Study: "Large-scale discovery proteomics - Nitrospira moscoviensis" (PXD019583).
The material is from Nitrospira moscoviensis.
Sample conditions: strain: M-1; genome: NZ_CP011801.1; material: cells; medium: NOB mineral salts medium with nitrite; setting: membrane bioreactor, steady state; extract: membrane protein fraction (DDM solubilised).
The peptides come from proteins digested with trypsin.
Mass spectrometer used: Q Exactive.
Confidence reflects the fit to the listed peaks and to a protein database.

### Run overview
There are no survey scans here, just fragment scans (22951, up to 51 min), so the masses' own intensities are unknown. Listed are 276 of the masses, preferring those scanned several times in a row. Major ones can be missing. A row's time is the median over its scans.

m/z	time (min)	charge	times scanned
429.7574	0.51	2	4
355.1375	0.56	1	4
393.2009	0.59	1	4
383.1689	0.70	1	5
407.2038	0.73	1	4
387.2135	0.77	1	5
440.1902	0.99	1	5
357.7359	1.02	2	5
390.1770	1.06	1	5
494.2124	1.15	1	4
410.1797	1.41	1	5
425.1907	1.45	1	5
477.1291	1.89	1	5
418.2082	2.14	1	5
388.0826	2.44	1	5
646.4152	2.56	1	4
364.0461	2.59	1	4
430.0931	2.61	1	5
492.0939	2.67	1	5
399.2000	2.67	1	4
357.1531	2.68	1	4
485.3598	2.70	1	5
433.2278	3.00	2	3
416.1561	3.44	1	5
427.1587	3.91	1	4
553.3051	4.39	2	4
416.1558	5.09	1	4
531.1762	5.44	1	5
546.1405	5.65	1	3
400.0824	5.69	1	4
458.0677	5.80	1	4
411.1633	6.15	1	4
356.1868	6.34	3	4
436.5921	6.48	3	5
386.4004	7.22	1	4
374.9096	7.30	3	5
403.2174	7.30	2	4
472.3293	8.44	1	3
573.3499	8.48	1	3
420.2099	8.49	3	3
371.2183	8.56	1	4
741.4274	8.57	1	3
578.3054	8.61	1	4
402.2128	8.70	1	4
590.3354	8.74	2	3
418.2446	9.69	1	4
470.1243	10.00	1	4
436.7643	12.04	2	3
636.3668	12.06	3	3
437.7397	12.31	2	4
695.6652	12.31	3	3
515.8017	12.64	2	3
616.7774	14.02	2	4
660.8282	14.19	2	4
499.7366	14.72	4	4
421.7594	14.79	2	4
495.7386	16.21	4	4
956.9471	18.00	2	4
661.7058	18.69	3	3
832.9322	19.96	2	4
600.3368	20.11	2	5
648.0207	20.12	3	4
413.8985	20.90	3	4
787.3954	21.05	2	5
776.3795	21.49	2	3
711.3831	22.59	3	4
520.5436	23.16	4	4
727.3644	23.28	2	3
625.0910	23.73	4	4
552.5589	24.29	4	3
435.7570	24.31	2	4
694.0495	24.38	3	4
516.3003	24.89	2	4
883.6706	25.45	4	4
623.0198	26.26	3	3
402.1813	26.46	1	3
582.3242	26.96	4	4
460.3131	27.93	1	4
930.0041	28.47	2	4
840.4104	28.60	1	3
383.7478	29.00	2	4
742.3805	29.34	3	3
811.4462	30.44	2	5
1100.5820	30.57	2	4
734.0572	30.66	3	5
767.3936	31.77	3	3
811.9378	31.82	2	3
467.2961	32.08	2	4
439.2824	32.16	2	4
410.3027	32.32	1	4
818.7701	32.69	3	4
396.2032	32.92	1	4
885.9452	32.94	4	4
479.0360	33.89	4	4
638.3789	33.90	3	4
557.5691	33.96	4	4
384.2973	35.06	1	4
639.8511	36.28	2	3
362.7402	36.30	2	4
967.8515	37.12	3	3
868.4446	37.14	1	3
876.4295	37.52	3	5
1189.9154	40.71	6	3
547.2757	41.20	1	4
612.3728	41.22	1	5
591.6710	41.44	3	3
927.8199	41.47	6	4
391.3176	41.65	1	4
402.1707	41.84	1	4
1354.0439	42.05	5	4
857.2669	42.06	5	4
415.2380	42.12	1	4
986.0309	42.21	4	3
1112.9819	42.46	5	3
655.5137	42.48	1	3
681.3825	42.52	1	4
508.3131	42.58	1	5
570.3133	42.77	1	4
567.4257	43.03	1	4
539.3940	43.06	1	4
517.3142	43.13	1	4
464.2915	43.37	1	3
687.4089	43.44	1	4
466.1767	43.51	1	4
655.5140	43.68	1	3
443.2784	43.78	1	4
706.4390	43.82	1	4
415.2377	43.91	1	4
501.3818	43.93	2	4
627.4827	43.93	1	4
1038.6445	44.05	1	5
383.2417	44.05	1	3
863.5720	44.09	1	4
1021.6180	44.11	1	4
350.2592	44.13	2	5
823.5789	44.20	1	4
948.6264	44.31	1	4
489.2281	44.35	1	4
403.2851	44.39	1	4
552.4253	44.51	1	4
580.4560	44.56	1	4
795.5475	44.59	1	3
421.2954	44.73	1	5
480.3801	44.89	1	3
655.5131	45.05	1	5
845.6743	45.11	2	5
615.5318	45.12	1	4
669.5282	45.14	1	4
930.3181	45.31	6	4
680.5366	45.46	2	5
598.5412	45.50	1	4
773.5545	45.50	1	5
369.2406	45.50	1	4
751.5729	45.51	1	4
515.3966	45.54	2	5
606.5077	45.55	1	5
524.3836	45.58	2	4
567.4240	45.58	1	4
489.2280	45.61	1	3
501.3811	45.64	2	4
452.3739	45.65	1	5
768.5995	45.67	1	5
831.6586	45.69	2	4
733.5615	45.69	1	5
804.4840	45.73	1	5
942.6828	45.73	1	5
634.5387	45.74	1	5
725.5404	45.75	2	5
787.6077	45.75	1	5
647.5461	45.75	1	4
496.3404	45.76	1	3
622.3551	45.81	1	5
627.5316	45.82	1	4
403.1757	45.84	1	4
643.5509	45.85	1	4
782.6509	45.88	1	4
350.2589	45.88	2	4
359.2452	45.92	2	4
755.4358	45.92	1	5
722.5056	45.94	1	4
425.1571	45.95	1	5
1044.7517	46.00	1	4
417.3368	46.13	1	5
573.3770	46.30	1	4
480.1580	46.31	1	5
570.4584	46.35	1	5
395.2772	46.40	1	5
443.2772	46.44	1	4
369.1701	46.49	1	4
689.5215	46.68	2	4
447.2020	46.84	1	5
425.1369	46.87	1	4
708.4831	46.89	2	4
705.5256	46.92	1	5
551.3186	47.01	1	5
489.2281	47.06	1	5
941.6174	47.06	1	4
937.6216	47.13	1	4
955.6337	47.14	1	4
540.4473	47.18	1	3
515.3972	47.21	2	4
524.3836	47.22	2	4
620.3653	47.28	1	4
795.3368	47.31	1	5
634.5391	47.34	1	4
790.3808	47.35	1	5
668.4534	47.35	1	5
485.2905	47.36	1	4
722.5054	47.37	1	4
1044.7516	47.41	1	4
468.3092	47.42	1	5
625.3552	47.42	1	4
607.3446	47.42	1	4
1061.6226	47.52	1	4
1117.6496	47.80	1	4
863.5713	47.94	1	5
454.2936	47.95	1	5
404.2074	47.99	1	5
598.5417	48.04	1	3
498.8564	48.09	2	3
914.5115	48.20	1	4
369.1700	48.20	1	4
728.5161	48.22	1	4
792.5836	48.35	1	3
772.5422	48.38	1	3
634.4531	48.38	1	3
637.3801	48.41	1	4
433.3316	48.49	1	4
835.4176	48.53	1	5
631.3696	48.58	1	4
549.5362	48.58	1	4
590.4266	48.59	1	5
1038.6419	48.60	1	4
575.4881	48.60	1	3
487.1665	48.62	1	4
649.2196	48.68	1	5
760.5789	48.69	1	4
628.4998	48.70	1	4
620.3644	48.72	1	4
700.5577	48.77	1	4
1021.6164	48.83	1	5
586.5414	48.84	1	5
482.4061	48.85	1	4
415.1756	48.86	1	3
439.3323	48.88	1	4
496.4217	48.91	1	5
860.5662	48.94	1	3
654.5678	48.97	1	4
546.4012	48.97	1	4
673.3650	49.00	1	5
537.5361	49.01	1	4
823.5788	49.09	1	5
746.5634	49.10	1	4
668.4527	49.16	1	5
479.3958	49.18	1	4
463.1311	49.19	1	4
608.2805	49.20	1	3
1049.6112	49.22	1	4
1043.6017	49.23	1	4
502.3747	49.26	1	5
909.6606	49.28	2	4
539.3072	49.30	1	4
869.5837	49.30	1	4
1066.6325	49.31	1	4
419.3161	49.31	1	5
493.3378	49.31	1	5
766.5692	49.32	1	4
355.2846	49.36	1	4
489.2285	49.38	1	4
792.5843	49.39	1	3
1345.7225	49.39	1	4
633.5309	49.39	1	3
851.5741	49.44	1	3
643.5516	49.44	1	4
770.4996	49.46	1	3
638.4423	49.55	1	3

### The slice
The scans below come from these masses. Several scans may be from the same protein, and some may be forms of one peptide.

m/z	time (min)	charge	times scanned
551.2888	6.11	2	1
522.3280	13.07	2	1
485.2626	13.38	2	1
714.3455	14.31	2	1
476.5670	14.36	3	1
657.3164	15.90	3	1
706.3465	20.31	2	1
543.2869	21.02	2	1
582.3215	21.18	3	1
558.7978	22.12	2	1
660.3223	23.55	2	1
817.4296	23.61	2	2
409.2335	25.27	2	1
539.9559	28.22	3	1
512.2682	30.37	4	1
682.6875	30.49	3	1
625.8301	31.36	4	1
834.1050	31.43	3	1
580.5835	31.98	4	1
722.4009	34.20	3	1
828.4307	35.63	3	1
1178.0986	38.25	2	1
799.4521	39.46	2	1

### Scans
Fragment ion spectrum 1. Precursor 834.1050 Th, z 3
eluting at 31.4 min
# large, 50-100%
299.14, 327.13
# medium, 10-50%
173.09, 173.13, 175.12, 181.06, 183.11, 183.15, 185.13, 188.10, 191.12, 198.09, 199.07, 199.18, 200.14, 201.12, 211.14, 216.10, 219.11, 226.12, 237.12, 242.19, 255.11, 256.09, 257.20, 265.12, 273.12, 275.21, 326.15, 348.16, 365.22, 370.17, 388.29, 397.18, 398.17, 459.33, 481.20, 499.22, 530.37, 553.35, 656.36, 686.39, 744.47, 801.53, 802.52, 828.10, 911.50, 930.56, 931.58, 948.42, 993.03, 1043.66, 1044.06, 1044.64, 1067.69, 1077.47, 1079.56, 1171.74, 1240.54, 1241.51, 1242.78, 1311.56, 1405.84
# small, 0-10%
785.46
What each peak is: 275.21 [y2] | 388.29 [y3] | 459.33 [y4] | 530.37 [y5] | 801.53 [y8] | 930.56 [y9] | 1043.66 [y10] | 1171.74 [y11] | 1242.78 [y12] | 1405.84 [y13] | 911.50 [y17++] | 993.03 [y18++] | 216.10 [b2] | 273.12 [b3] | 257.20 [y2-H2O] | 198.09 [b2-H2O] | 199.07 [b2-NH3] | 255.11 [b3-H2O] | 256.09 [b3-NH3] | 326.15 [b4-H2O] | 327.13 [b4-NH3] | 397.18 [b5-H2O] | 398.17 [b5-NH3] | 499.22 [b6-NH3] | 1241.51 [b12-NH3] | 1311.56 [b13-H2O] | 188.10 [a2] | 828.10 [precursor-H2O+++] | 173.09 [AT internal] | 185.13 [LA internal] | 200.14 [AK internal] | 237.12 [TY-CO internal] | 242.19 [KL internal] | 265.12 [TY internal]
Putative IDs:
1. QSGAATYTADEYAKLEGTLAALKK (prob. 0.99)

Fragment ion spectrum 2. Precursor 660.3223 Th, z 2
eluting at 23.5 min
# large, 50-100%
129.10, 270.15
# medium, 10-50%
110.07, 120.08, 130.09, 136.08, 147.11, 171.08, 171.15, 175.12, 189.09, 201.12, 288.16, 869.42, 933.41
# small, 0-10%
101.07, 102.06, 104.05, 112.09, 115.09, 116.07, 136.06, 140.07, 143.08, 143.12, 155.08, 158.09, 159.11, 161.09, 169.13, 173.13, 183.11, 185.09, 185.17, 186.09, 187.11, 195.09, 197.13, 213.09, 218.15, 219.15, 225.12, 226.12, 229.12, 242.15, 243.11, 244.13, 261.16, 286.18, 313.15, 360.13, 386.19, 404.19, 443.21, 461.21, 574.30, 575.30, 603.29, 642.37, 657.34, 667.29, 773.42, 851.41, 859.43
What each peak is: 404.19 [y3] | 461.21 [y4] | 574.30 [y5] | 933.41 [y8] | 189.09 [b2] | 288.16 [b3] | 859.43 [b8] | 386.19 [y3-H2O] | 443.21 [y4-H2O] | 657.34 [y6-CH4SO] | 869.42 [y8-CH4SO] | 171.08 [b2-H2O] | 270.15 [b3-H2O] | 161.09 [a2] | 169.13 [VP-CO internal] | 173.13 [TV-CO internal] | 183.11 [TV-H2O internal] | 185.09 [PD-CO internal] | 195.09 [GH internal] | 197.13 [VP internal] | 201.12 [TV internal] | 213.09 [PD internal] | 360.13 [PDM(+15.99) internal] | 667.29 [PDM(+15.99)IGH internal] | 104.05 [imm. M] | 110.07 [imm. H] | 120.08 [imm. F]
Putative IDs:
1. STVVPDM(+15.99)IGHTF (prob. 0.99)

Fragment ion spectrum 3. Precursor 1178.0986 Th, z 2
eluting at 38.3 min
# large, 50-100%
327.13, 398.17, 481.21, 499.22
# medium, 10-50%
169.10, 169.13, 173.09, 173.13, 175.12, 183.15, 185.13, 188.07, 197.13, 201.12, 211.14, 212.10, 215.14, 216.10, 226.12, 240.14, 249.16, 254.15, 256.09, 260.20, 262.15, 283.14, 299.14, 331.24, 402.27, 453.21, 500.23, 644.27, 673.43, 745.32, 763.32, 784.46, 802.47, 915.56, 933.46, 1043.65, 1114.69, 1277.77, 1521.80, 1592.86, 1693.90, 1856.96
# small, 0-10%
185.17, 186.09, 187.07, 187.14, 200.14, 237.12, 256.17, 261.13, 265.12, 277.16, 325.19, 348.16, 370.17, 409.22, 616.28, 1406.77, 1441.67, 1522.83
What each peak is: 260.20 [y2] | 331.24 [y3] | 402.27 [y4] | 673.43 [y7] | 802.47 [y8] | 915.56 [y9] | 1043.65 [y10] | 1114.69 [y11] | 1277.77 [y12] | 1521.80 [y14] | 1592.86 [y15] | 1693.90 [y16] | 1856.96 [y17] | 256.09 [b3] | 327.13 [b4] | 398.17 [b5] | 499.22 [b6] | 763.32 [b8] | 784.46 [y8-H2O] | 481.21 [b6-H2O] | 644.27 [b7-H2O] | 745.32 [b8-H2O] | 299.14 [a4] | 370.17 [a5] | 173.09 [AT internal] | 185.13 [LA internal] | 187.07 [AD internal] | 187.14 [TL-CO internal] | 197.13 [TL-H2O internal] | 200.14 [AK internal] | 215.14 [TL internal] | 216.10 [SGA internal] | 237.12 [TY-CO internal] | 256.17 [LAA internal] | 265.12 [TY internal]
Putative IDs:
1. (-17.03)-QSGAATYTADEYAKLEGTLAALK (prob. 0.99)

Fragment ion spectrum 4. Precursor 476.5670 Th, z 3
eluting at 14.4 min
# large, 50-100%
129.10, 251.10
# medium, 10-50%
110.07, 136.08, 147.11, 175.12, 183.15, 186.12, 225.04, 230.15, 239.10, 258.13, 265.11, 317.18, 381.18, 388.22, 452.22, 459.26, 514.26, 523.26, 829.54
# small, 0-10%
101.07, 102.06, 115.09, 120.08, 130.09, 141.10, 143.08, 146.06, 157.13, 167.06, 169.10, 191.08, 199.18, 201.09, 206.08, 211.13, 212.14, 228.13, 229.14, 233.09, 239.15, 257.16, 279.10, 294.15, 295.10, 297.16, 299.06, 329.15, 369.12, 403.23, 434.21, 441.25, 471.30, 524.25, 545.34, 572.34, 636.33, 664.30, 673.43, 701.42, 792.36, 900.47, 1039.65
What each peak is: 147.11 [y1] | 294.15 [y2] | 381.18 [y3] | 452.22 [y4] | 523.26 [y5] | 636.33 [y6] | 279.10 [b2] | 664.30 [b6] | 792.36 [b7] | 129.10 [y1-H2O] | 130.09 [y1-NH3] | 230.15 [y2-CH4SO] | 317.18 [y3-CH4SO] | 388.22 [y4-CH4SO] | 434.21 [y4-H2O] | 459.26 [y5-CH4SO] | 572.34 [y6-CH4SO] | 251.10 [a2] | 257.16 [GKA internal] | 329.15 [AEQ internal] | 101.07 [imm. Q] | 102.06 [imm. E] | 136.08 [imm. Y]
Putative IDs:
1. DYGKAEQLAASM(+15.99)K (prob. 0.99)

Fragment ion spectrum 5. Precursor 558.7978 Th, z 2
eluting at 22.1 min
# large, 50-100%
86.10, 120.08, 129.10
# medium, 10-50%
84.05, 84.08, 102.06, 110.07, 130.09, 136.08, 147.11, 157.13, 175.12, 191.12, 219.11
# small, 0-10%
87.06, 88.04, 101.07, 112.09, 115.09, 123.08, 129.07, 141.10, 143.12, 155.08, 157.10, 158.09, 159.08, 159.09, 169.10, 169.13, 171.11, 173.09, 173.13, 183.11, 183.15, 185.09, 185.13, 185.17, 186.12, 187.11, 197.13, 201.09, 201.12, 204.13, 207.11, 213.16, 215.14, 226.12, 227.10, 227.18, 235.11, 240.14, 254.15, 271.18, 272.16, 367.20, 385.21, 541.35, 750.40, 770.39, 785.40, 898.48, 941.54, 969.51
What each peak is: 147.11 [y1] | 204.13 [y2] | 367.20 [y3] | 785.40 [y6] | 898.48 [y7] | 969.51 [y8] | 219.11 [b2] | 750.40 [b6] | 129.10 [y1-H2O] | 130.09 [y1-NH3] | 186.12 [y2-H2O] | 187.11 [y2-NH3] | 191.12 [a2] | 157.13 [AL-CO internal] | 185.13 [AL internal] | 84.08 [imm. K-NH3] | 86.10 [imm. L/I] | 88.04 [imm. D] | 112.09 [imm. R-NH3] | 120.08 [imm. F] | 136.08 [imm. Y]
Putative IDs:
1. FALFRDYGK (prob. 0.99)

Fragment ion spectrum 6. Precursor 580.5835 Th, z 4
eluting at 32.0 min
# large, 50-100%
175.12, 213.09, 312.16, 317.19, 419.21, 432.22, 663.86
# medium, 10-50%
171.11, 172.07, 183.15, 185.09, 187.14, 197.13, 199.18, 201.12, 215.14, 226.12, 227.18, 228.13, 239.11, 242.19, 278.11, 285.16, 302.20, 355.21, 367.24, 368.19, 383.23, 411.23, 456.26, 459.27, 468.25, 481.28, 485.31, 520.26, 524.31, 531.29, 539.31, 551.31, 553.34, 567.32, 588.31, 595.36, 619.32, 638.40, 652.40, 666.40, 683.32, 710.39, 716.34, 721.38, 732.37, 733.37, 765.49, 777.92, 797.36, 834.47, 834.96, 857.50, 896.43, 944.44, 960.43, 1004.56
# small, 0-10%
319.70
What each peak is: 175.12 [y1] | 317.19 [y3] | 432.22 [y4] | 531.29 [y5] | 588.31 [y6] | 732.37 [y8] | 944.44 [y10] | 663.86 [y13++] | 721.38 [y14++] | 777.92 [y15++] | 834.47 [y16++] | 242.19 [b2] | 553.34 [b5] | 652.40 [b6] | 765.49 [b7] | 520.26 [y11-H2O++] | 857.50 [b16-H2O++] | 312.16 [PDV internal] | 411.23 [PDVV internal] | 524.31 [PDVVL internal]
Putative IDs:
1. LKPDVVLLDIRLPDGSGVDAAR (prob. 0.99)

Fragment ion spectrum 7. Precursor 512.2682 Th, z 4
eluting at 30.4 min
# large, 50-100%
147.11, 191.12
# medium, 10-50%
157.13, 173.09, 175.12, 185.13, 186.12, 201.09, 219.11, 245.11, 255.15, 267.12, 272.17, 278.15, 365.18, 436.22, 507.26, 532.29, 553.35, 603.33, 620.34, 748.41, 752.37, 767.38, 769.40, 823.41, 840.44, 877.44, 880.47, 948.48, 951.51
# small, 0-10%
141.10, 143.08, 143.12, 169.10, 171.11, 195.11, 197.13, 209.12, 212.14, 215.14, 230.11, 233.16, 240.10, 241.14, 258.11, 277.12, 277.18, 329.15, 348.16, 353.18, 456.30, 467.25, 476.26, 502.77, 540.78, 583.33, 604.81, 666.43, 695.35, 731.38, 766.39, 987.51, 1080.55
What each peak is: 147.11 [y1] | 278.15 [y2] | 365.18 [y3] | 436.22 [y4] | 507.26 [y5] | 620.34 [y6] | 748.41 [y7] | 877.44 [y8] | 948.48 [y9] | 219.11 [b2] | 348.16 [y3-NH3] | 731.38 [y7-NH3] | 540.78 [b9-H2O++] | 191.12 [a2] | 143.08 [AA internal] | 157.13 [AL-CO internal] | 173.09 [AE-CO internal] | 185.13 [AL internal] | 186.12 [GK internal] | 201.09 [AE internal] | 230.11 [AAS internal] | 240.10 [EQ-H2O internal] | 258.11 [EQ internal] | 329.15 [AEQ internal] | 532.29 [LFRD internal]
Putative IDs:
1. FALFRDYGKAEQLAASMK (prob. 0.99)

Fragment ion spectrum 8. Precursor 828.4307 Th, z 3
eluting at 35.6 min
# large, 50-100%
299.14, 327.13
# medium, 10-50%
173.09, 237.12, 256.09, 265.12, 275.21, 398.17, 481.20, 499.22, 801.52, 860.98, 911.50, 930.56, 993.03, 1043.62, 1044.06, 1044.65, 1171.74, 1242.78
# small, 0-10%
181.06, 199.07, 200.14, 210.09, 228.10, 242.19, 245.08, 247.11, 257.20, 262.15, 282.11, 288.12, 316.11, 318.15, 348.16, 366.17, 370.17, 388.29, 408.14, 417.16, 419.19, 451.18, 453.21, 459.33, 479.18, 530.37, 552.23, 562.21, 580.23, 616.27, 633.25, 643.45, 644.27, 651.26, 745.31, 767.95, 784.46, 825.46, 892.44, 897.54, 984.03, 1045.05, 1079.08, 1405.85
Compared with scan 1, the neutral mass is about 17.02 Da lighter. Shared peaks include scan 1's y5, y8, y9, y11, y12, y13, y17++ and y18++. Moved by the same mass: that scan's b2 to 199.07, b3 to 256.09.
What each peak is: 275.21 [y2] | 388.29 [y3] | 459.33 [y4] | 530.37 [y5] | 643.45 [y6] | 801.52 [y8] | 930.56 [y9] | 1171.74 [y11] | 1242.78 [y12] | 1405.85 [y13] | 767.95 [y14++] | 825.46 [y15++] | 860.98 [y16++] | 911.50 [y17++] | 993.03 [y18++] | 1079.08 [y20++] | 199.07 [b2] | 256.09 [b3] | 327.13 [b4] | 398.17 [b5] | 499.22 [b6] | 257.20 [y2-H2O] | 984.03 [y18-H2O++] | 181.06 [b2-H2O] | 481.20 [b6-H2O] | 644.27 [b7-H2O] | 745.31 [b8-H2O] | 228.10 [a3] | 299.14 [a4] | 370.17 [a5] | 173.09 [AT internal] | 200.14 [AK internal] | 237.12 [TY-CO internal] | 242.19 [KL internal] | 245.08 [DE internal] | 247.11 [TY-H2O internal] | 265.12 [TY internal] | 288.12 [TAD internal] | 316.11 [ADE internal] | 348.16 [TYT-H2O internal] | 366.17 [TYT internal] | 408.14 [DEY internal] | 417.16 [TADE internal] | 451.18 [YTAD internal] | 479.18 [ADEY internal]
Putative IDs:
1. (-17.03)-QSGAATYTADEYAKLEGTLAALKK (prob. 0.99)

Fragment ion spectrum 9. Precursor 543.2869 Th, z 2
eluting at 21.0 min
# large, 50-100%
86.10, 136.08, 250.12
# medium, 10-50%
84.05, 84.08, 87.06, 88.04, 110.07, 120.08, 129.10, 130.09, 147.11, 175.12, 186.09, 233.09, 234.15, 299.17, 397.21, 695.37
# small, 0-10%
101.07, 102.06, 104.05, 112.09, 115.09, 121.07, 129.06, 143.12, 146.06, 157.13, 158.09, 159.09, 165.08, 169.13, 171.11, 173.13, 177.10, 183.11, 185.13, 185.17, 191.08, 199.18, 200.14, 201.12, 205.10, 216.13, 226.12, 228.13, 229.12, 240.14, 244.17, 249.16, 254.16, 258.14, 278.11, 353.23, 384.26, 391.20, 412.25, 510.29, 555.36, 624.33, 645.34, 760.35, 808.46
What each peak is: 147.11 [y1] | 234.15 [y2] | 397.21 [y3] | 510.29 [y4] | 624.33 [y5] | 695.37 [y6] | 808.46 [y7] | 278.11 [b2] | 391.20 [b3] | 129.10 [y1-H2O] | 130.09 [y1-NH3] | 216.13 [y2-H2O] | 87.06 [a1] | 250.12 [a2] | 157.13 [LA-CO internal] | 158.09 [AN-CO internal] | 185.13 [LA internal] | 186.09 [AN internal] | 200.14 [NI-CO internal] | 228.13 [NI internal] | 299.17 [LAN internal] | 412.25 [LANI internal] | 84.08 [imm. K-NH3] | 86.10 [imm. L/I] | 136.08 [imm. Y]
Putative IDs:
1. NYLANIYSK (prob. 0.99)

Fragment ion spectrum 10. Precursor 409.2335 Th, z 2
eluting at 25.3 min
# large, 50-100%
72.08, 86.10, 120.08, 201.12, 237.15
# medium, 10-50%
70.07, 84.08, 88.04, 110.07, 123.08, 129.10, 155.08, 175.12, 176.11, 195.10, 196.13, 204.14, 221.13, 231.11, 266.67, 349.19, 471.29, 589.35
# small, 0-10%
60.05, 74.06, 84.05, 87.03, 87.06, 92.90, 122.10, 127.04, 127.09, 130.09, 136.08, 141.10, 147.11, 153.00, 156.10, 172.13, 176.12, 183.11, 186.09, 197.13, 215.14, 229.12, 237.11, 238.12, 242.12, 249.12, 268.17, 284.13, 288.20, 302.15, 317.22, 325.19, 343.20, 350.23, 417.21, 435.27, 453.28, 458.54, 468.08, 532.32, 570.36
What each peak is: 175.12 [y1] | 288.20 [y2] | 435.27 [y3] | 532.32 [y4] | 266.67 [y4++] | 589.35 [y5] | 229.12 [b2] | 88.04 [a1] | 201.12 [a2] | 127.09 [GP-CO internal] | 155.08 [GP internal] | 268.17 [LGP internal] | 302.15 [GPF internal] | 70.07 [imm. P] | 86.10 [imm. L/I] | 120.08 [imm. F] | 176.12 [y1 iso1]
Putative IDs:
1. DLGPFLR (prob. 0.95)

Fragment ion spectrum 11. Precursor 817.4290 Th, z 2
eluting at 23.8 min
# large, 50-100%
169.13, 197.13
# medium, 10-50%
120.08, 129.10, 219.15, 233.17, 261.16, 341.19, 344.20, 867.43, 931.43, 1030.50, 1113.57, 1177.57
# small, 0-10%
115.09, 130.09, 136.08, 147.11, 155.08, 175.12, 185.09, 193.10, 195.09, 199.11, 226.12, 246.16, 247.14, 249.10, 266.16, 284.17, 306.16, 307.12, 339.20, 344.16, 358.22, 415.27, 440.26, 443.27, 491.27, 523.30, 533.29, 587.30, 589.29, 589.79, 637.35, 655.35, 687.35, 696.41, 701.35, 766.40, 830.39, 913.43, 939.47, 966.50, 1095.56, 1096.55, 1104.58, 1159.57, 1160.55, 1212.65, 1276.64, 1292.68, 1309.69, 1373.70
What each peak is: 147.11 [y1] | 284.17 [y2] | 341.19 [y3] | 440.26 [y4] | 587.30 [y5] | 701.35 [y6] | 830.39 [y7] | 931.43 [y8] | 1030.50 [y9] | 1177.57 [y10] | 589.29 [y10++] | 1276.64 [y11] | 1373.70 [y12] | 687.35 [y12++] | 261.16 [b2] | 358.22 [b3] | 129.10 [y1-H2O] | 130.09 [y1-NH3] | 266.16 [y2-H2O] | 523.30 [y5-CH4SO] | 637.35 [y6-CH4SO] | 867.43 [y8-CH4SO] | 913.43 [y8-H2O] | 966.50 [y9-CH4SO] | 1113.57 [y10-CH4SO] | 1159.57 [y10-H2O] | 1160.55 [y10-NH3] | 1212.65 [y11-CH4SO] | 1309.69 [y12-CH4SO] | 233.17 [a2] | 344.20 [PVF internal] | 443.27 [PVFV internal] | 120.08 [imm. F] | 589.79 [y10++ iso1]
Putative IDs:
1. FIPVFVTENM(+15.99)VGHK (prob. 0.99)

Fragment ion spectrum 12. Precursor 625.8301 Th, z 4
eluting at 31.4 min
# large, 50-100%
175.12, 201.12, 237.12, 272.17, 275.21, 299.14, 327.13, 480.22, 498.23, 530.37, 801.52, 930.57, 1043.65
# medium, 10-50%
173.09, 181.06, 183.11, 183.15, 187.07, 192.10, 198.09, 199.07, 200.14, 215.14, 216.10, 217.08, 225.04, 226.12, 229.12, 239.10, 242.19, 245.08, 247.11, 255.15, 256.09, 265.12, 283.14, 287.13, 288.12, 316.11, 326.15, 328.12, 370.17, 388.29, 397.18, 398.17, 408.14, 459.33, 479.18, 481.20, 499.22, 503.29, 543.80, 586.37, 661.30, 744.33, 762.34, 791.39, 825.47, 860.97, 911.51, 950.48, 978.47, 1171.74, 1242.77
The same neutral mass as scan 1, at another charge and at about the same time. Shared peaks include that scan's y4, y5, y8, y9, y10, y11, y12 and y17++.
What each peak is: 275.21 [y2] | 388.29 [y3] | 459.33 [y4] | 530.37 [y5] | 801.52 [y8] | 930.57 [y9] | 1043.65 [y10] | 1171.74 [y11] | 586.37 [y11++] | 1242.77 [y12] | 825.47 [y15++] | 860.97 [y16++] | 911.51 [y17++] | 216.10 [b2] | 198.09 [b2-H2O] | 199.07 [b2-NH3] | 256.09 [b3-NH3] | 326.15 [b4-H2O] | 327.13 [b4-NH3] | 397.18 [b5-H2O] | 398.17 [b5-NH3] | 498.23 [b6-H2O] | 499.22 [b6-NH3] | 661.30 [b7-H2O] | 762.34 [b8-H2O] | 173.09 [AT internal] | 187.07 [AD internal] | 200.14 [AK internal] | 215.14 [TL internal] | 217.08 [DE-CO internal] | 237.12 [TY-CO internal] | 242.19 [KL internal] | 245.08 [DE internal] | 247.11 [TY-H2O internal] | 265.12 [TY internal] | 287.13 [SGAA internal] | 288.12 [TAD internal] | 316.11 [ADE internal] | 408.14 [DEY internal] | 479.18 [ADEY internal]
Putative IDs:
1. QSGAATYTADEYAKLEGTLAALKK (prob. 0.99)

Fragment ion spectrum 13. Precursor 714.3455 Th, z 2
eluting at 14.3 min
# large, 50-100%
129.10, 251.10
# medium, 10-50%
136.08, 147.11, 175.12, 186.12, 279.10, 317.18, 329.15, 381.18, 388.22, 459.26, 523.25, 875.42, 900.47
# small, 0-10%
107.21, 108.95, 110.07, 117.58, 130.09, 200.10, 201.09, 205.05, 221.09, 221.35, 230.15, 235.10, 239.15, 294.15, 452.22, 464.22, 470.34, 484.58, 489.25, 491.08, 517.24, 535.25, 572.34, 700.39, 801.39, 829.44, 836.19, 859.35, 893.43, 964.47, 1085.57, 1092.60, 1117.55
The same neutral mass as scan 4, in a different charge state and at about the same time. Recurring here: scan 4's b2, y1, y2, y3, y4 and y5.
What each peak is: 147.11 [y1] | 294.15 [y2] | 381.18 [y3] | 452.22 [y4] | 523.25 [y5] | 893.43 [y8] | 964.47 [y9] | 279.10 [b2] | 464.22 [b4] | 535.25 [b5] | 129.10 [y1-H2O] | 130.09 [y1-NH3] | 230.15 [y2-CH4SO] | 317.18 [y3-CH4SO] | 388.22 [y4-CH4SO] | 572.34 [y6-CH4SO] | 829.44 [y8-CH4SO] | 875.42 [y8-H2O] | 517.24 [b5-H2O] | 251.10 [a2] | 329.15 [AEQ internal] | 136.08 [imm. Y]
Putative IDs:
1. DYGKAEQLAASM(+15.99)K (prob. 0.99)

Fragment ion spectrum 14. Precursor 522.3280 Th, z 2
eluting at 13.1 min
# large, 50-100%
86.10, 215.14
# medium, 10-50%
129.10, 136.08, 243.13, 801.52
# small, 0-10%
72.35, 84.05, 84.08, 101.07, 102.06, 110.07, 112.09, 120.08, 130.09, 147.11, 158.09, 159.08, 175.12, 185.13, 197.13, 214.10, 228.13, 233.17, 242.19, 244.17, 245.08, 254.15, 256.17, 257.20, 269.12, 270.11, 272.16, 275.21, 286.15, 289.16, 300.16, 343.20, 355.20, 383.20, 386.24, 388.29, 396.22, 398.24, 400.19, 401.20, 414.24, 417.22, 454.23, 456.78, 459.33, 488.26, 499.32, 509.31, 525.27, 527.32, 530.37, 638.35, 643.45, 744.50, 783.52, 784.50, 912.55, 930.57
Relative to scan 12, this peptide measures about 1456.65 Da lighter. Shared peaks include scan 12's y2, y3, y4, y5, y8 and y9.
What each peak is: 147.11 [y1] | 275.21 [y2] | 388.29 [y3] | 459.33 [y4] | 530.37 [y5] | 643.45 [y6] | 744.50 [y7] | 801.52 [y8] | 930.57 [y9] | 243.13 [b2] | 300.16 [b3] | 401.20 [b4] | 129.10 [y1-H2O] | 130.09 [y1-NH3] | 257.20 [y2-H2O] | 783.52 [y8-H2O] | 784.50 [y8-NH3] | 912.55 [y9-H2O] | 456.78 [y9-H2O++] | 383.20 [b4-H2O] | 638.35 [b7-H2O] | 215.14 [a2] | 272.16 [a3] | 159.08 [GT internal] | 185.13 [LA internal] | 242.19 [LK internal] | 256.17 [LAA internal] | 343.20 [GTLA internal] | 84.05 [imm. E-H2O] | 84.08 [imm. K-NH3] | 86.10 [imm. L/I] | 102.06 [imm. E]
Putative IDs:
1. LEGTLAALKK (prob. 0.99)

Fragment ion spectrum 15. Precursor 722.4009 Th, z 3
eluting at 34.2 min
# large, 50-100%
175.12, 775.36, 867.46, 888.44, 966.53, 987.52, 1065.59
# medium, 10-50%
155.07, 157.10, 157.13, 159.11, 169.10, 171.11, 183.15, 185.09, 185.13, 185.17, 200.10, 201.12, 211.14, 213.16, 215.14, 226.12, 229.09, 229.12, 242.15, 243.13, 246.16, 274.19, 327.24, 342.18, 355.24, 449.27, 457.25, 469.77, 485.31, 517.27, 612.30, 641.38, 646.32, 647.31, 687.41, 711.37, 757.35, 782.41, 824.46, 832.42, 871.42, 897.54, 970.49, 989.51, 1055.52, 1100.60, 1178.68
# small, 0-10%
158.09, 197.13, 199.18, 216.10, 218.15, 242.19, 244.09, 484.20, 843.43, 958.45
What each peak is: 175.12 [y1] | 274.19 [y2] | 517.27 [y4] | 646.32 [y5] | 775.36 [y6] | 888.44 [y7] | 987.52 [y8] | 1100.60 [y9] | 185.13 [b2] | 242.15 [b3] | 355.24 [b4] | 867.46 [b9] | 966.53 [b10] | 1065.59 [b11] | 1178.68 [b12] | 158.09 [y1-NH3] | 757.35 [y6-H2O] | 871.42 [y7-NH3] | 970.49 [y8-NH3] | 687.41 [b14-NH3++] | 157.13 [a2] | 327.24 [a4] | 171.11 [LG internal] | 185.17 [VL-CO internal] | 201.12 [EV-CO internal] | 213.16 [VL internal] | 215.14 [LE-CO internal] | 216.10 [EN-CO internal] | 229.12 [EV internal] | 242.19 [LK internal] | 243.13 [LE internal] | 244.09 [EN internal] | 484.20 [PGDDV internal]
Putative IDs:
1. ALGLKPGDDVVLVLEENEVR (prob. 0.99)

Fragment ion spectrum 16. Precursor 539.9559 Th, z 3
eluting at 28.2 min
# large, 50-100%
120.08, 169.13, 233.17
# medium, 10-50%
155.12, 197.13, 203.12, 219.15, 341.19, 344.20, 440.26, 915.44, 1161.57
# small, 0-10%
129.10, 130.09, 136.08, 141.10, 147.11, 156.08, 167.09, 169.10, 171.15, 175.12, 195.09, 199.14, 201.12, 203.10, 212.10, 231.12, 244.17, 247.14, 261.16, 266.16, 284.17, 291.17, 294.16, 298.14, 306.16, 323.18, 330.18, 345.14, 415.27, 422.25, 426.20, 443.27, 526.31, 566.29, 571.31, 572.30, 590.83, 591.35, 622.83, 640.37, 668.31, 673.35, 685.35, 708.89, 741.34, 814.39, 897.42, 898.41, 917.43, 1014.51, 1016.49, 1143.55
Compared with scan 11, this peptide measures about 16.00 Da lighter. Recurring here: that scan's b2, y1, y2, y3 and y4. Shifted by that mass: scan 11's y5 to 571.31, y6 to 685.35, y7 to 814.39, y8 to 915.44, y9 to 1014.51.
What each peak is: 147.11 [y1] | 284.17 [y2] | 341.19 [y3] | 440.26 [y4] | 571.31 [y5] | 685.35 [y6] | 814.39 [y7] | 915.44 [y8] | 1014.51 [y9] | 1161.57 [y10] | 261.16 [b2] | 129.10 [y1-H2O] | 130.09 [y1-NH3] | 266.16 [y2-H2O] | 323.18 [y3-H2O] | 422.25 [y4-H2O] | 898.41 [y8-NH3] | 233.17 [a2] | 167.09 [GH-CO internal] | 169.13 [PV-CO internal] | 195.09 [GH internal] | 197.13 [PV internal] | 201.12 [VT internal] | 203.12 [MV-CO internal] | 219.15 [VF-CO internal] | 231.12 [MV internal] | 247.14 [VF internal] | 294.16 [VGH internal] | 344.20 [PVF internal] | 345.14 [TEN internal] | 443.27 [PVFV internal] | 673.35 [PVFVTE internal] | 120.08 [imm. F]
Putative IDs:
1. FIPVFVTENMVGHK (prob. 0.99)

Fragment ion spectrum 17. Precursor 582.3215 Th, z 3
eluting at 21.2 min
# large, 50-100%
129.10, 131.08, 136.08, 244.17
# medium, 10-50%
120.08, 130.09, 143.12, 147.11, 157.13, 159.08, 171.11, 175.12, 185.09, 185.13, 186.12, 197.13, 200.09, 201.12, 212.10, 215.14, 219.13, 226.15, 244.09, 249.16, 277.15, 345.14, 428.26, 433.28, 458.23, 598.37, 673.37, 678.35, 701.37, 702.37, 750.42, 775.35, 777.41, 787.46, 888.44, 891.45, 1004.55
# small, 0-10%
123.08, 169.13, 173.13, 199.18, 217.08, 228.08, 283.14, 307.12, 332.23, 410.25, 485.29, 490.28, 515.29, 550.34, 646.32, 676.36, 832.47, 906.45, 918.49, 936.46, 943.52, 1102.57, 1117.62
What each peak is: 147.11 [y1] | 332.23 [y3] | 433.28 [y4] | 676.36 [y6] | 777.41 [y7] | 891.45 [y8] | 1004.55 [y9] | 1117.62 [y10] | 171.11 [b2] | 129.10 [y1-H2O] | 130.09 [y1-NH3] | 143.12 [a2]
Putative IDs:
1. LGLTDQLINTNETGKK (prob. 0.99)

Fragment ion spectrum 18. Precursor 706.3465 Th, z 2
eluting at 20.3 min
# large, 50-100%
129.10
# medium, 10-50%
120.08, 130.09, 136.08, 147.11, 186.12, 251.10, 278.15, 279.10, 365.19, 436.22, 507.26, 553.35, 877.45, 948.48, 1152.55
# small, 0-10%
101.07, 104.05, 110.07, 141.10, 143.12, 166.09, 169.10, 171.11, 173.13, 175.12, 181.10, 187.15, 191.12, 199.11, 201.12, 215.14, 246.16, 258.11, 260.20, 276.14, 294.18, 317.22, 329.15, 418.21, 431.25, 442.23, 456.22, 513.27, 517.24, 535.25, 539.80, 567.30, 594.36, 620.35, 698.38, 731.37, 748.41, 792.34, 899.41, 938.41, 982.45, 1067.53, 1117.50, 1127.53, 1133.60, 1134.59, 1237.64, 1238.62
Compared with scan 13, the neutral mass is about 16.00 Da lighter. The peaks in common include that scan's b2, b5 and y1. Shifted by that mass: scan 13's y2 to 278.15, y3 to 365.19, y4 to 436.22, y5 to 507.26, y8 to 877.45.
What each peak is: 147.11 [y1] | 278.15 [y2] | 365.19 [y3] | 436.22 [y4] | 507.26 [y5] | 620.35 [y6] | 748.41 [y7] | 877.45 [y8] | 948.48 [y9] | 1133.60 [y11] | 567.30 [y11++] | 279.10 [b2] | 535.25 [b5] | 129.10 [y1-H2O] | 130.09 [y1-NH3] | 418.21 [y4-H2O] | 517.24 [b5-H2O] | 251.10 [a2] | 186.12 [GK internal] | 258.11 [EQ internal] | 329.15 [AEQ internal] | 442.23 [AEQL internal] | 101.07 [imm. Q] | 104.05 [imm. M] | 136.08 [imm. Y]
Putative IDs:
1. DYGKAEQLAASMK (prob. 0.90)

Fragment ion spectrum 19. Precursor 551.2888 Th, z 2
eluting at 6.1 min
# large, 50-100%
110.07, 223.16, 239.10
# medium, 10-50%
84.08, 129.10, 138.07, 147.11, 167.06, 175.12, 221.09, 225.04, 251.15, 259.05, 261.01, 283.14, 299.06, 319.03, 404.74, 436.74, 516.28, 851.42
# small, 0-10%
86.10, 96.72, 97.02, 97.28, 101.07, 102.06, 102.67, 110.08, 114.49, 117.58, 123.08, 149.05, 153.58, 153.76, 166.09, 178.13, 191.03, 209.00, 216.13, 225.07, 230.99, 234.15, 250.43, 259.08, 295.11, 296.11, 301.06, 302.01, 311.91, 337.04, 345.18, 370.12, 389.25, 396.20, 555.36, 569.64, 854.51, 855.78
What each peak is: 147.11 [y1] | 234.15 [y2] | 516.28 [y5] | 851.42 [y8] | 251.15 [b2] | 129.10 [y1-H2O] | 216.13 [y2-H2O] | 345.18 [y3-NH3] | 396.20 [b3-H2O] | 223.16 [a2] | 283.14 [PGQ internal] | 84.08 [imm. K-NH3] | 86.10 [imm. L/I] | 101.07 [imm. Q] | 110.07 [imm. H]
Putative IDs:
1. HIYATPGQSK (prob. 0.90)

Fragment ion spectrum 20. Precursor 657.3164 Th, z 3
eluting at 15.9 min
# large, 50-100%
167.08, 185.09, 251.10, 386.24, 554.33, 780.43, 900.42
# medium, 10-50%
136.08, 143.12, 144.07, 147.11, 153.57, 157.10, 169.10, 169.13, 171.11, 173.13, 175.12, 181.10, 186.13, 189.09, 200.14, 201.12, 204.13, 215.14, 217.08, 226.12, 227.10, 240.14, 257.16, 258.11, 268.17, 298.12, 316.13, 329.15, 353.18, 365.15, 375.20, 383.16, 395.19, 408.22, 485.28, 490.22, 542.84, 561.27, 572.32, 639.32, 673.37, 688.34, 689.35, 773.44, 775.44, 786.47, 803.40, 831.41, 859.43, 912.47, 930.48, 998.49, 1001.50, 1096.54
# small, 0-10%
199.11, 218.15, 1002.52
What each peak is: 175.12 [y1] | 375.20 [y3] | 490.22 [y4] | 561.27 [y5] | 689.35 [y6] | 859.43 [y8-CH4SO] | 1001.50 [y10-CH4SO] | 251.10 [a2] | 136.08 [imm. Y]
Putative IDs:
1. DYGKAEQLAASM(+15.99)KADAER (prob. 0.90)

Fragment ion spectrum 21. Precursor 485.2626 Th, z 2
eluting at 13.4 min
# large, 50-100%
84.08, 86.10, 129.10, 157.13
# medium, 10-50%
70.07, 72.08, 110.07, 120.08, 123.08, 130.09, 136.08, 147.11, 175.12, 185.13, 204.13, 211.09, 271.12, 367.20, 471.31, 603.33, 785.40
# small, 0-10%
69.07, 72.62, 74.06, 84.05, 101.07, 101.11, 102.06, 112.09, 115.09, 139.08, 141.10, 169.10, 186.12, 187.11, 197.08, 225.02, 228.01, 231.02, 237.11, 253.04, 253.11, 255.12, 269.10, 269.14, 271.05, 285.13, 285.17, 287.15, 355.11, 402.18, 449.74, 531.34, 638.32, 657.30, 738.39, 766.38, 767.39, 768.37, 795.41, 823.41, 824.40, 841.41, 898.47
Against scan 5, the neutral mass is about 147.07 Da lighter. The peaks in common include that scan's y1, y2, y3 and y6. Shifted by that mass: that scan's b6 to 603.33 (b5 here).
What each peak is: 147.11 [y1] | 204.13 [y2] | 367.20 [y3] | 638.32 [y5] | 785.40 [y6] | 449.74 [y7++] | 185.13 [b2] | 603.33 [b5] | 766.38 [b6] | 823.41 [b7] | 129.10 [y1-H2O] | 130.09 [y1-NH3] | 186.12 [y2-H2O] | 187.11 [y2-NH3] | 767.39 [y6-H2O] | 768.37 [y6-NH3] | 157.13 [a2] | 738.39 [a6] | 84.08 [imm. K-NH3] | 86.10 [imm. L/I] | 101.11 [imm. K] | 112.09 [imm. R-NH3] | 120.08 [imm. F] | 136.08 [imm. Y]
Putative IDs:
1. ALFRDYGK (prob. 0.99)

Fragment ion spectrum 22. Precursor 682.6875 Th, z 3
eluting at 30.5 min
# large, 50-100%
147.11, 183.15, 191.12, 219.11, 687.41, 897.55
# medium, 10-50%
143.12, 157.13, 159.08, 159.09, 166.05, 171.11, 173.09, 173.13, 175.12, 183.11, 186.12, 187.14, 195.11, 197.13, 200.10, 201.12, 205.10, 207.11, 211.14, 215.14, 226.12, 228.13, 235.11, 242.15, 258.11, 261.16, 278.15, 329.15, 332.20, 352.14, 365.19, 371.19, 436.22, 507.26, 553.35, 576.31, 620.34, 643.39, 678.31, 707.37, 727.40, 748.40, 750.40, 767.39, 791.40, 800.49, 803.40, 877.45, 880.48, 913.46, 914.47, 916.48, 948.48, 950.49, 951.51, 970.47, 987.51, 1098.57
Same neutral mass as scan 7, at another charge and at about the same time. Shared peaks include scan 7's y2, y3, y4, y5, y6, y7, y8 and y9.
What each peak is: 147.11 [y1] | 278.15 [y2] | 365.19 [y3] | 436.22 [y4] | 507.26 [y5] | 620.34 [y6] | 748.40 [y7] | 877.45 [y8] | 948.48 [y9] | 914.47 [y16++] | 219.11 [b2] | 332.20 [b3] | 750.40 [b6] | 913.46 [b7] | 970.47 [b8] | 1098.57 [b9] | 950.49 [b17++] | 576.31 [b10-H2O++] | 191.12 [a2] | 329.15 [AEQ internal] | 371.19 [EQL internal]
Putative IDs:
1. FALFRDYGKAEQLAASMK (prob. 0.99)

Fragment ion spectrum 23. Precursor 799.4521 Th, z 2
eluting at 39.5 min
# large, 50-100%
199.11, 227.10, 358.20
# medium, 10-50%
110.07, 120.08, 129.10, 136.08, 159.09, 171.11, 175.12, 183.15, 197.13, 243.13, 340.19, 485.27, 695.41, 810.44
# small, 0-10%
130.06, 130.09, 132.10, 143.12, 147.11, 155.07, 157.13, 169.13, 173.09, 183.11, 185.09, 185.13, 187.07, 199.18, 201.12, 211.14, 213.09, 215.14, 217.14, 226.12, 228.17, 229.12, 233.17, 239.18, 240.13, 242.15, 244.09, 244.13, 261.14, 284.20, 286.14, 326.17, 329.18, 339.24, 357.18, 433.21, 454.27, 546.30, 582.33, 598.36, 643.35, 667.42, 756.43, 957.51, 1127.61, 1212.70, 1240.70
What each peak is: none made
Putative IDs: no reliable match

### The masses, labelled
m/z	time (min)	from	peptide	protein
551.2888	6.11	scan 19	HIYATPGQSK	devR
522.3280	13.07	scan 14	LEGTLAALKK	DUF4398 domain-containing protein (A0A0K2G6Y9)
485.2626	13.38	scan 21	ALFRDYGK	DUF4398 domain-containing protein (A0A0K2G6Y9)
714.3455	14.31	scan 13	DYGKAEQLAASM(+15.99)K	DUF4398 domain-containing protein (A0A0K2G6Y9)
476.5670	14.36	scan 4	DYGKAEQLAASM(+15.99)K	DUF4398 domain-containing protein (A0A0K2G6Y9)
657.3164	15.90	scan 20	DYGKAEQLAASM(+15.99)KADAER	DUF4398 domain-containing protein (A0A0K2G6Y9)
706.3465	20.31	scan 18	DYGKAEQLAASMK	DUF4398 domain-containing protein (A0A0K2G6Y9)
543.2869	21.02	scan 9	NYLANIYSK	devR
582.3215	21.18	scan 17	LGLTDQLINTNETGKK	hemY
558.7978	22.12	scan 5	FALFRDYGK	DUF4398 domain-containing protein (A0A0K2G6Y9)
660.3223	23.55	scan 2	STVVPDM(+15.99)IGHTF	rpsS
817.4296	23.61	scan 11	FIPVFVTENM(+15.99)VGHK	rpsS
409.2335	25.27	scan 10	DLGPFLR	hemY
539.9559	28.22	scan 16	FIPVFVTENMVGHK	rpsS
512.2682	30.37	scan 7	FALFRDYGKAEQLAASMK	DUF4398 domain-containing protein (A0A0K2G6Y9)
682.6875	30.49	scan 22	FALFRDYGKAEQLAASMK	DUF4398 domain-containing protein (A0A0K2G6Y9)
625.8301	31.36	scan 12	QSGAATYTADEYAKLEGTLAALKK	DUF4398 domain-containing protein (A0A0K2G6Y9)
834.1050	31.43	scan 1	QSGAATYTADEYAKLEGTLAALKK	DUF4398 domain-containing protein (A0A0K2G6Y9)
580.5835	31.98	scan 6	LKPDVVLLDIRLPDGSGVDAAR	devR
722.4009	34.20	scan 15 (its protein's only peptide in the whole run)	ALGLKPGDDVVLVLEENEVR	Transcriptional regulator, AbrB family (A0A0K2GEP4) (rests on one peptide)
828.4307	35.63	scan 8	(-17.03)-QSGAATYTADEYAKLEGTLAALKK	DUF4398 domain-containing protein (A0A0K2G6Y9)
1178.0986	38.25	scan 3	(-17.03)-QSGAATYTADEYAKLEGTLAALK	DUF4398 domain-containing protein (A0A0K2G6Y9)
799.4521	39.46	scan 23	unlabelled	-

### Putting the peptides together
- Scans 1, 3, 4, 5, 7, 8, 12, 13, 14, 18, 20, 21 and 22: 8 peptides of DUF4398 domain-containing protein (NITMOv2_0279, A0A0K2G6Y9). These scans cover residues 41-64 and 73-95 of its 206 residues.
- Scans 2, 11 and 16: 2 peptides of Small ribosomal subunit protein uS19 (rpsS, A0A0K2G9L0). These scans cover residues 38-49 and 57-70 of its 95 residues.
- Scans 6, 9 and 19: 3 peptides of Transcriptional regulatory protein DevR (DosR) (devR, A0A0K2G7M3). These scans cover residues 53-74, 146-155 and 192-200 of its 227 residues.
- Scans 10 and 17: 2 peptides of Coproporphyrinogen III oxidase (hemY, A0A0K2G9A8). These scans cover residues 80-95 and 118-124 of its 483 residues.